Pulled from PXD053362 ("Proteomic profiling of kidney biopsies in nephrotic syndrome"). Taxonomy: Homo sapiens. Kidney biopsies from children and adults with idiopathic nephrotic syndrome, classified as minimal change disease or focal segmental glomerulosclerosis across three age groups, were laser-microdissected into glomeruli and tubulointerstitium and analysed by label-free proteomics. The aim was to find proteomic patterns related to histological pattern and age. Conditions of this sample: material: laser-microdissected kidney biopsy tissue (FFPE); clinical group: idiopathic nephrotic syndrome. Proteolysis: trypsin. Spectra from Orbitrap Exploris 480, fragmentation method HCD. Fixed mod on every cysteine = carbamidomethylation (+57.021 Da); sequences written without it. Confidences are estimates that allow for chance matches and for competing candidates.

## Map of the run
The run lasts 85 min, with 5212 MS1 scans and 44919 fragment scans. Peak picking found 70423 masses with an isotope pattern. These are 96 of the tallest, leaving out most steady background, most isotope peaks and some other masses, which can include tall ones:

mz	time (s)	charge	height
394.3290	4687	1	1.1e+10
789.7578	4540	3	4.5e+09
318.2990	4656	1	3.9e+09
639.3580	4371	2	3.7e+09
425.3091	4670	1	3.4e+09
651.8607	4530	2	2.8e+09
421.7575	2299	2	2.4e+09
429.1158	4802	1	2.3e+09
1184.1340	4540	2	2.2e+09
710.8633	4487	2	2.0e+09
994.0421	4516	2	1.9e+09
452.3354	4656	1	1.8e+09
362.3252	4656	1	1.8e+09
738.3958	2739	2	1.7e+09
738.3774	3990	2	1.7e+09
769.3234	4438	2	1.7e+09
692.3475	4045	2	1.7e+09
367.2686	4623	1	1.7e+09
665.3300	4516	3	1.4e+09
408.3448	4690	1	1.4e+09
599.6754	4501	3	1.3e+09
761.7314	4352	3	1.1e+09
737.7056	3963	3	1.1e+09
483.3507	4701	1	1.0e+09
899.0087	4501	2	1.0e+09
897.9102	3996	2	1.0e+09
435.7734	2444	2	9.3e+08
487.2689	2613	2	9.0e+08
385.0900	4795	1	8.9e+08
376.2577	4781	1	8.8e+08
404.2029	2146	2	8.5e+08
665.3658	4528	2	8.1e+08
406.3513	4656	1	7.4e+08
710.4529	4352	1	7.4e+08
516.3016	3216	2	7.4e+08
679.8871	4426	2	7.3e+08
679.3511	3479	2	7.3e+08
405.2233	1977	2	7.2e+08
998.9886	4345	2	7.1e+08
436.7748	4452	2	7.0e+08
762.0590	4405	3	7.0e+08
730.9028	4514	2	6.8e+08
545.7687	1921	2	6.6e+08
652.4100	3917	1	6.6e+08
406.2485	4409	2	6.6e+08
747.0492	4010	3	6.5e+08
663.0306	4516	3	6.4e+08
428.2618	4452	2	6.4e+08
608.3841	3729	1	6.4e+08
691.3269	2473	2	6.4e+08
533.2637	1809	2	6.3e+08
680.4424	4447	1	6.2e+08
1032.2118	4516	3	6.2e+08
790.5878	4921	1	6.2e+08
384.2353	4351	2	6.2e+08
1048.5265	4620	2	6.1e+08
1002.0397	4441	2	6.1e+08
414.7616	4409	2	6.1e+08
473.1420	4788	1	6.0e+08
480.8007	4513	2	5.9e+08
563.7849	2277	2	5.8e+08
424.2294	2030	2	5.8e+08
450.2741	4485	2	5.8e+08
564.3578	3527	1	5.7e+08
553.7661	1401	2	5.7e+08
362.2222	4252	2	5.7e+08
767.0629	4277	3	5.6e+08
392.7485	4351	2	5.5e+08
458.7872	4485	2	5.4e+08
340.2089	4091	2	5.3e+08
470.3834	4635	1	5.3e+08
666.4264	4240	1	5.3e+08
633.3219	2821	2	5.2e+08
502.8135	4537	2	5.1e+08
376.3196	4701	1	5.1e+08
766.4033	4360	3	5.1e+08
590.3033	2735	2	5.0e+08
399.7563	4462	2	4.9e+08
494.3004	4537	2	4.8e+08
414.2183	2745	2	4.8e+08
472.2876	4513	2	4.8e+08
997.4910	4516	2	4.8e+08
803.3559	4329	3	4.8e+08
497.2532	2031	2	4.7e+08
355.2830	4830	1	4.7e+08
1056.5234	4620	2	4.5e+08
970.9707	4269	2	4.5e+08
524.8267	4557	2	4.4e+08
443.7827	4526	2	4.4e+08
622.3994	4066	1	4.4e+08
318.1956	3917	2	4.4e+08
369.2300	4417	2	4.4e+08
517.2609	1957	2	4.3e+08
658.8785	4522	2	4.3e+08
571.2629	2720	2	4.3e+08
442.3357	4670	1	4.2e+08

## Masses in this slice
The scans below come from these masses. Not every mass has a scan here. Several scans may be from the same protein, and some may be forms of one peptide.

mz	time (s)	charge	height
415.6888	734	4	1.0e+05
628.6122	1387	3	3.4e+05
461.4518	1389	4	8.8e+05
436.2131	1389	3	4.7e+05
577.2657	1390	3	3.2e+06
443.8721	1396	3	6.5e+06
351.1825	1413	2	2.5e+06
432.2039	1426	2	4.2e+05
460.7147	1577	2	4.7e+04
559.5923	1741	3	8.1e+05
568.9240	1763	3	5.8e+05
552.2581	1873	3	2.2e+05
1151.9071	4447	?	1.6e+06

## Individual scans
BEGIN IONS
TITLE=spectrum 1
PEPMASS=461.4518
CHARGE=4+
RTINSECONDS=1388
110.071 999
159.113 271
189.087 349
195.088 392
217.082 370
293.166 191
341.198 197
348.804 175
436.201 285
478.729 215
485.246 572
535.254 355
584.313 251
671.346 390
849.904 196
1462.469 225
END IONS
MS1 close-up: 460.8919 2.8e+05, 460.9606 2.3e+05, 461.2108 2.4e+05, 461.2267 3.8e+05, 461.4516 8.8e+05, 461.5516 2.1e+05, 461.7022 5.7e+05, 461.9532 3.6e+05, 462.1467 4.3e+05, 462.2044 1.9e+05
Interpreted peaks: {"immonium H": 110.07, "a2": 189.09, "GH internal": 195.09, "b2": 217.08, "y3": 341.20, "y5": 485.25, "y6": 584.31, "y7": 671.35}
Candidate: SEGHSENSDTQSVSGHGK
Conf.: very likely
Source protein: Filaggrin (FLG, P20930), a common contaminant

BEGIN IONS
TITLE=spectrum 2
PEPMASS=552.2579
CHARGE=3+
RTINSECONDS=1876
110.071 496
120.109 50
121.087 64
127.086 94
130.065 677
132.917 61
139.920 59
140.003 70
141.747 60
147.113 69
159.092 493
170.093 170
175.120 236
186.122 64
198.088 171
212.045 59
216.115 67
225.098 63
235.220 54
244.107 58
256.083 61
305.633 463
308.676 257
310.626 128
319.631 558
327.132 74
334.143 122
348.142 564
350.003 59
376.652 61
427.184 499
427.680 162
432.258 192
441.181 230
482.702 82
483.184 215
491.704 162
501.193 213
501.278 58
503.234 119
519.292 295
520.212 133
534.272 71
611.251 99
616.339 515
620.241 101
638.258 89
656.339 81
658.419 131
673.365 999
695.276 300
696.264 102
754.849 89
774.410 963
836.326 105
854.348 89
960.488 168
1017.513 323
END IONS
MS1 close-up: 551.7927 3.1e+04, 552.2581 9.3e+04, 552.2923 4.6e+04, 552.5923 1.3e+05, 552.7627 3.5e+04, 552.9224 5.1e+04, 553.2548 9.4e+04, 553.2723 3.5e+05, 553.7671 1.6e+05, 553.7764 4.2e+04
Interpreted peaks: {"immonium H": 110.07, "immonium W": 159.09, "y1": 175.12, "b2-H2O": 198.09, "GW-CO internal": 216.12, "SH internal": 225.10, "GW internal": 244.11, "y6++": 308.68, "b6-H2O++": 310.63, "b6++": 319.63, "b3-H2O": 327.13, "b7++": 348.14, "y4": 432.26, "b8++": 441.18, "b9-H2O++": 482.70, "b5-H2O": 483.18, "b9++": 491.70, "b5": 501.19, "y5-H2O": 501.28, "y5": 519.29, "b10++": 520.21, "y6": 616.34, "b6-H2O": 620.24, "b6": 638.26, "y7-NH3": 656.34, "y7": 673.37, "b7": 695.28, "y15-H2O++": 754.85, "y8": 774.41, "y9": 960.49, "y10": 1017.51}
Candidate: QSES(-18.01)SHGWTGPSTGVR
Conf.: long shot
Lower-ranked matches: QSESS(-18.01)HGWTGPSTGVR (long shot); QSE(-18.01)SSHGWTGPSTGVR (long shot); QS(-18.01)ESSHGWTGPSTGVR (long shot)
Too few site-determining ions to place the modification firmly.
Source protein: Filaggrin (FLG, P20930), a common contaminant

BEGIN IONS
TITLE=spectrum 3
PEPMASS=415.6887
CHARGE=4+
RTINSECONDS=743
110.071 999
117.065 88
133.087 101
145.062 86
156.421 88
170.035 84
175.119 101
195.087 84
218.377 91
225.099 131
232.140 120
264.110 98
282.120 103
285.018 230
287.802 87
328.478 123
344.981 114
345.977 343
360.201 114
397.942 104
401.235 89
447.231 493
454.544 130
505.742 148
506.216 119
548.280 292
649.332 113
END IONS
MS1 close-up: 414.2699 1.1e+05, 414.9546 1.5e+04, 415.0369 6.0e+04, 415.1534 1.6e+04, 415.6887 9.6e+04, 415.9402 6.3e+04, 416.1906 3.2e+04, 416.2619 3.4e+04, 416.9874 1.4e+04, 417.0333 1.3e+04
Interpreted peaks: {"immonium H": 110.07, "a2": 117.07, "b2": 145.06, "y1": 175.12, "GH internal": 195.09, "HS internal": 225.10, "y2": 232.14, "b3-H2O": 264.11, "b3": 282.12, "y3": 360.20, "y4": 447.23, "y9++": 505.74, "b10++": 506.22, "y5": 548.28, "y6": 649.33}
Candidate: SGHSGSHHSHTTSQGR
Conf.: near certain
Source protein: Filaggrin (FLG, P20930), a common contaminant

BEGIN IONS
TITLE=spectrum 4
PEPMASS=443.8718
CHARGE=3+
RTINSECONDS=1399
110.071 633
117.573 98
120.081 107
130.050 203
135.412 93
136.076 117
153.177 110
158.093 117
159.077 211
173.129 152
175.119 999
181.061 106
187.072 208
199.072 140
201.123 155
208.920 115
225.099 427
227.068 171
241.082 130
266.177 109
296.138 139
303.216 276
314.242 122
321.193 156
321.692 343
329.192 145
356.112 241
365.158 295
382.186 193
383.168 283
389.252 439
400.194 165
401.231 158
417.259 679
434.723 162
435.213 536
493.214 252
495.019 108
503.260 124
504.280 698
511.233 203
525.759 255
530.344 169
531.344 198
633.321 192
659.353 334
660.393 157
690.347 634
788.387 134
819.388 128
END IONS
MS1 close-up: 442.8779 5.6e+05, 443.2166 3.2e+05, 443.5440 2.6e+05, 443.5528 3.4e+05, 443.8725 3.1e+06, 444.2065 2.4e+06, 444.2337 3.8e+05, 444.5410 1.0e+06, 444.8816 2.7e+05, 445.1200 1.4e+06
Interpreted peaks: {"immonium H": 110.07, "y1-NH3": 158.09, "SA internal": 159.08, "y1": 175.12, "EG internal": 187.07, "b2": 225.10, "b3": 296.14, "b4-H2O": 365.16, "b4": 383.17, "y3": 389.25, "b5-H2O": 493.21, "y4": 504.28, "b5": 511.23, "y5": 633.32, "y6": 690.35, "y7": 819.39}
Candidate: HSASQEGQ(+0.98)DTIR
Conf.: near certain
Source protein: Filaggrin (FLG, P20930), a common contaminant

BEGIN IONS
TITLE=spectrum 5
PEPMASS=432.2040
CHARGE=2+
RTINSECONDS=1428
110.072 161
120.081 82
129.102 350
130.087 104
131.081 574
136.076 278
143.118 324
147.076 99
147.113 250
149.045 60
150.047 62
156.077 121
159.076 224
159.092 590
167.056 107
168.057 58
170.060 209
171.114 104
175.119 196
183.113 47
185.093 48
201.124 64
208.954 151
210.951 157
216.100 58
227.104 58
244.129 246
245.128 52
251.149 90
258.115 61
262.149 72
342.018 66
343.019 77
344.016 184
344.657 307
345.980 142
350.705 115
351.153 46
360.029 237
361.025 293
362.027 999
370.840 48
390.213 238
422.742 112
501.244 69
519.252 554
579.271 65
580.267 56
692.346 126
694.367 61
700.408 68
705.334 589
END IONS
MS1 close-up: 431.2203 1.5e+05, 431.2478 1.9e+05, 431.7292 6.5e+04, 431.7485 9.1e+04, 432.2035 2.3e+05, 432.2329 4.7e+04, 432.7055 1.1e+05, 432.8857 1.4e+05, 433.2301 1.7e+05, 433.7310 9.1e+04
Interpreted peaks: {"a2": 131.08, "b2": 159.08, "immonium W": 159.09, "y1": 175.12, "y2-NH3": 245.13, "y2": 262.15, "y5-NH3++": 344.66, "y3": 390.21, "y4-H2O": 501.24, "y4": 519.25, "y5": 705.33}
Candidate: SAWEQSR
Conf.: near certain
Source protein: Filaggrin (FLG, P20930), a common contaminant

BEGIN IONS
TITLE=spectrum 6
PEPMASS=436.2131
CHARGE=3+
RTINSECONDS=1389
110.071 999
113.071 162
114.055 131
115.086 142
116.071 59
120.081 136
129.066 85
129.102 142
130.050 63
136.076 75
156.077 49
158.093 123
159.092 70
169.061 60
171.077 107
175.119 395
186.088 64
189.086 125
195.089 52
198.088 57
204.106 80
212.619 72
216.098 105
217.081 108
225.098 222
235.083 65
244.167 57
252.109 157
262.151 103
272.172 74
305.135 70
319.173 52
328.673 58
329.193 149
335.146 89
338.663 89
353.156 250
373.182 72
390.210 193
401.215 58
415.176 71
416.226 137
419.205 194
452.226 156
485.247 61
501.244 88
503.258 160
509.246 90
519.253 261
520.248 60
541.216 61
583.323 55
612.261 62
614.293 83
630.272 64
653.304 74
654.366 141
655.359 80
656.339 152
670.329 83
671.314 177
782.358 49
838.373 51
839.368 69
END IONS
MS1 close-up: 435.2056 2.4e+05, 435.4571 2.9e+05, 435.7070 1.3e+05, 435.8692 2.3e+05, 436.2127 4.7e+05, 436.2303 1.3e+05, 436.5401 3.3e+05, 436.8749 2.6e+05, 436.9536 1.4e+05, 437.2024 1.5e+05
Interpreted peaks: nothing assigned
Candidate: unidentified

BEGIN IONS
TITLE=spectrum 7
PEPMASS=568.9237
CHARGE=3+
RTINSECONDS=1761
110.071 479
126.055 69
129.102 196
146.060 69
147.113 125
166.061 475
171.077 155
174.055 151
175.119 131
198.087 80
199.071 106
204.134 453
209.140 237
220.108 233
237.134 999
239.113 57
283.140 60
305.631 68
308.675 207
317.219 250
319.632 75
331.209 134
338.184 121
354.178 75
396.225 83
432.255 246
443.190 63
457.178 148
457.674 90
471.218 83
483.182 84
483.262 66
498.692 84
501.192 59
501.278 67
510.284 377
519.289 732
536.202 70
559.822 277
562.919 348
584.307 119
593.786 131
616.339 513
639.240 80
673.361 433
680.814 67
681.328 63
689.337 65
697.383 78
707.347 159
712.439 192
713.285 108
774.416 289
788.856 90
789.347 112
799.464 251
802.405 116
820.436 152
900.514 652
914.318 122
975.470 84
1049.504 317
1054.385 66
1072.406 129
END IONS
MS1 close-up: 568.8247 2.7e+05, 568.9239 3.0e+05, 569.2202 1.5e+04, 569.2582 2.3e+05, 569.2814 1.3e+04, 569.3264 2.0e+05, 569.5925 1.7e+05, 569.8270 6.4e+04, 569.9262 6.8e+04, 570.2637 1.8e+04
Interpreted peaks: {"immonium H": 110.07, "y1": 175.12, "b2-H2O": 198.09, "b2-NH3": 199.07, "y6++": 308.68, "b6-H2O++": 319.63, "y3": 331.21, "y4": 432.26, "b8-H2O++": 457.18, "b8-NH3++": 457.67, "b5-H2O": 501.19, "y5-H2O": 501.28, "y5": 519.29, "b10-H2O++": 536.20, "p-H2O+++": 562.92, "y11++": 593.79, "y6": 616.34, "b6-NH3": 639.24, "y7": 673.36, "y13++": 680.81, "b7": 713.29, "y8": 774.42, "y15++": 788.86, "b8-NH3": 914.32, "y9-NH3": 975.47, "y10": 1049.50, "b10-NH3": 1072.41}
Candidate: QSESSHGW(+31.99)TGPSTGVR
Conf.: very likely
Source protein: Filaggrin (FLG, P20930), a common contaminant

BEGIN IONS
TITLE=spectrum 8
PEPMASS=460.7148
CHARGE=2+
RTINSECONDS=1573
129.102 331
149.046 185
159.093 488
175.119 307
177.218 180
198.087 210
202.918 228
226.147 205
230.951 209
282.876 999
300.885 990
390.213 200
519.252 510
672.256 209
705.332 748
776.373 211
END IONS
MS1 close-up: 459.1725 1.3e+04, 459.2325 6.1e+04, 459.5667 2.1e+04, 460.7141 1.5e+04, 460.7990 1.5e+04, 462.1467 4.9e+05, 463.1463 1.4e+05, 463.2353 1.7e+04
Compared with scan 5, this peptide measures about 57.02 Da heavier. Recurring here: scan 5's y1, y3, y4 and y5.
Interpreted peaks: {"immonium W": 159.09, "y1": 175.12, "b3-H2O": 198.09, "y3": 390.21, "y4": 519.25, "y5": 705.33, "y6": 776.37}
Candidate: GSAWEQSR
Conf.: near certain
Source protein: Filaggrin (FLG, P20930), a common contaminant

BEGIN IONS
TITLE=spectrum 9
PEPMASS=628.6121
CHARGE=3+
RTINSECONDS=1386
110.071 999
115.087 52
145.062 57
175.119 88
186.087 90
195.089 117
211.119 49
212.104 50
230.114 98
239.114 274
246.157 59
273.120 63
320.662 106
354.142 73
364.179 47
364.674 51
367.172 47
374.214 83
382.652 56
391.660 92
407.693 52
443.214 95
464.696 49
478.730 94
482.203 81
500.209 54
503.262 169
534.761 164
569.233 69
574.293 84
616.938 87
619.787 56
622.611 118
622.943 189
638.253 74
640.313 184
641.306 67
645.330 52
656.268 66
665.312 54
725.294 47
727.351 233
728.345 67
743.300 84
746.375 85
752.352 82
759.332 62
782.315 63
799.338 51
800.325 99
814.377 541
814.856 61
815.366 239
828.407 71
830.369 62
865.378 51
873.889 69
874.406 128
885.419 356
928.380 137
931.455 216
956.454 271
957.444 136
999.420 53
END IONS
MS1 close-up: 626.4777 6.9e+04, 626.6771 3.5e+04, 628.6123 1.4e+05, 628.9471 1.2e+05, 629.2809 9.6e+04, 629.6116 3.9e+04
Interpreted peaks: {"immonium H": 110.07, "SG internal": 145.06, "y1": 175.12, "GQ internal": 186.09, "a2": 211.12, "TQ-H2O internal": 212.10, "TQ internal": 230.11, "b2": 239.11, "y2": 246.16, "SGQ internal": 273.12, "y5++": 320.66, "SHE internal": 354.14, "y6++": 364.18, "b3": 367.17, "y3": 374.21, "b8-H2O++": 391.66, "y7++": 407.69, "y8++": 443.21, "b9++": 464.70, "y9++": 478.73, "b4": 482.20, "b10++": 500.21, "y4": 503.26, "b5": 569.23, "p-H2O+++": 622.61, "p-NH3+++": 622.94, "b6-H2O": 638.25, "y5": 640.31, "b6": 656.27, "b7-H2O": 725.29, "y6": 727.35, "b7": 743.30, "y15++": 759.33, "b8-H2O": 782.32, "b8": 800.33, "y7": 814.38, "y16-NH3++": 814.86, "y17-NH3++": 865.38, "y17++": 873.89, "y8": 885.42, "b9": 928.38, "y9": 956.45, "b10": 999.42}
Candidate: HTQN(+0.98)SSSGQAASSHEQAR
Conf.: very likely
Source protein: Filaggrin (FLG, P20930), a common contaminant

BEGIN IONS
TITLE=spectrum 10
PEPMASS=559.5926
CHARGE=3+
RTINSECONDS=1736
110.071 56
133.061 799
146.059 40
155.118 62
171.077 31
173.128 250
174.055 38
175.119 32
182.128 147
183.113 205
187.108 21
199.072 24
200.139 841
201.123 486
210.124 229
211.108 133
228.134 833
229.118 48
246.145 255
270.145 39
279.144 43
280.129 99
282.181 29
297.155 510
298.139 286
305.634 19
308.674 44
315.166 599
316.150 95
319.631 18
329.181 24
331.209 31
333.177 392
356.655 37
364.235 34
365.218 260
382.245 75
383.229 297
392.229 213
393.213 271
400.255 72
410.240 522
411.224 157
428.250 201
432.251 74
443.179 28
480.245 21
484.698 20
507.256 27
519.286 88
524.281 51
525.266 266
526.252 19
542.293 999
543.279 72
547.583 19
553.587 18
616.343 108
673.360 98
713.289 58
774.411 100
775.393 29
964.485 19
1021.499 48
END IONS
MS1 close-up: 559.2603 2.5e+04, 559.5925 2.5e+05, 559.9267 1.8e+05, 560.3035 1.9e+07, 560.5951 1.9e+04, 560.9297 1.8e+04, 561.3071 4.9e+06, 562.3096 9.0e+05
Interpreted peaks: {"immonium H": 110.07, "y1": 175.12, "b2-NH3": 199.07, "y6++": 308.67, "b6-H2O++": 319.63, "y3": 331.21, "y4": 432.25, "b8-H2O++": 443.18, "y5": 519.29, "p-H2O+++": 553.59, "y6": 616.34, "y7": 673.36, "b7": 713.29, "y8": 774.41, "y9": 964.49, "y10": 1021.50}
Candidate: QSESSHGW(+3.99)TGPSTGVR
Conf.: toss-up
Source protein: Filaggrin (FLG, P20930), a common contaminant, if the peptide is right

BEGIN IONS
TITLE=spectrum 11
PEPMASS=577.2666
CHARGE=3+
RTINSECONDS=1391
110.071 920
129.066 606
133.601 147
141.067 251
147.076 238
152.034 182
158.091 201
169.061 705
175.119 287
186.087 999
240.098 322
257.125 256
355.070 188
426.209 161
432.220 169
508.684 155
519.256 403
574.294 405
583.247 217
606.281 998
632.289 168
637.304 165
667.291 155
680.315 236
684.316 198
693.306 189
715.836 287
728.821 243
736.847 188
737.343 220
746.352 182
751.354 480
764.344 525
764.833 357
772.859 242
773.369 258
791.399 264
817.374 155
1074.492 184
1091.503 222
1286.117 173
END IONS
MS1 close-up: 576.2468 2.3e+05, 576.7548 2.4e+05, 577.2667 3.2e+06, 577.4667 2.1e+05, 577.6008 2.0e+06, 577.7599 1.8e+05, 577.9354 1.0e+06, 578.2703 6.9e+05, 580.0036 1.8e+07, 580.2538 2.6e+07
Interpreted peaks: {"immonium H": 110.07, "AG internal": 129.07, "a2": 158.09, "b2-NH3": 169.06, "y1": 175.12, "b2": 186.09, "b3-NH3": 240.10, "b3": 257.13, "y4": 432.22, "y5": 519.26, "y6": 606.28, "y13-NH3++": 693.31, "y14-NH3++": 728.82, "y14++": 737.34, "y7-NH3": 746.35, "y15-NH3++": 764.34, "y15++": 772.86, "y8-NH3": 817.37, "y10-NH3": 1074.49, "y10": 1091.50}
Candidate: GQAASSHEQAR(+0.98)SSAGER
Conf.: toss-up
Lower-ranked matches: GQAASSHEQ(+0.98)ARSSAGER (toss-up)
Too few site-determining ions to place the modification firmly.
Source protein: Filaggrin (FLG, P20930), a common contaminant

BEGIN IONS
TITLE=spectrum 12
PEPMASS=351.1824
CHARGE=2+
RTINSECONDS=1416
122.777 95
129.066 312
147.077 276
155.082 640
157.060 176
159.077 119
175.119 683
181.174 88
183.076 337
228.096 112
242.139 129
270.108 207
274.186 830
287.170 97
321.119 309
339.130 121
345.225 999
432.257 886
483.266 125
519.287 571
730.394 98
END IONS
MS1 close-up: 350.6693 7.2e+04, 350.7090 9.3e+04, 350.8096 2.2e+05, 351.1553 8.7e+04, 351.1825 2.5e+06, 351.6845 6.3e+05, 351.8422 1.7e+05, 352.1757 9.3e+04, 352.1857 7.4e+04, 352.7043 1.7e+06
Interpreted peaks: {"a2": 155.08, "AS internal": 159.08, "y1": 175.12, "b2": 183.08, "b3": 270.11, "y2": 274.19, "b4-H2O": 339.13, "y3": 345.23, "y4": 432.26, "y5": 519.29}
Candidate: (-17.03)-QASSAVR
Conf.: near certain
Source protein: Filaggrin (FLG, P20930), a common contaminant

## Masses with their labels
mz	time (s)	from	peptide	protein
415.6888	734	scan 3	SGHSGSHHSHTTSQGR	FLG, a contaminant
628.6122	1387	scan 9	HTQN(+0.98)SSSGQAASSHEQAR	FLG, a contaminant
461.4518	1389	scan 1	SEGHSENSDTQSVSGHGK	FLG, a contaminant
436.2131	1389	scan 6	unassigned	-
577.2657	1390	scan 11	GQAASSHEQAR(+0.98)SSAGER (site uncertain)	FLG, a contaminant
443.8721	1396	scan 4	HSASQEGQ(+0.98)DTIR	FLG, a contaminant
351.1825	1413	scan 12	(-17.03)-QASSAVR	FLG, a contaminant
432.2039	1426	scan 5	SAWEQSR	FLG, a contaminant
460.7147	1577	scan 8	GSAWEQSR	FLG, a contaminant
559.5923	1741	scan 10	QSESSHGW(+3.99)TGPSTGVR (only a guess)	FLG, a contaminant, if the peptide is right
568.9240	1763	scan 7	QSESSHGW(+31.99)TGPSTGVR	FLG, a contaminant
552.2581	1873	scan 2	QSES(-18.01)SHGWTGPSTGVR (site uncertain)	FLG, a contaminant
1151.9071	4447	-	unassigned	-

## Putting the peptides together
- Scans 1, 2, 3, 4, 5, 7, 8, 9, 11 and 12: 9 peptides of Filaggrin (FLG, P20930), a common contaminant. These scans cover residues 323-330, 425-442, 506-517, 539-554, 684-707, 729-735 and 802-817 of its 4061 residues. Scan 10 may belong here too.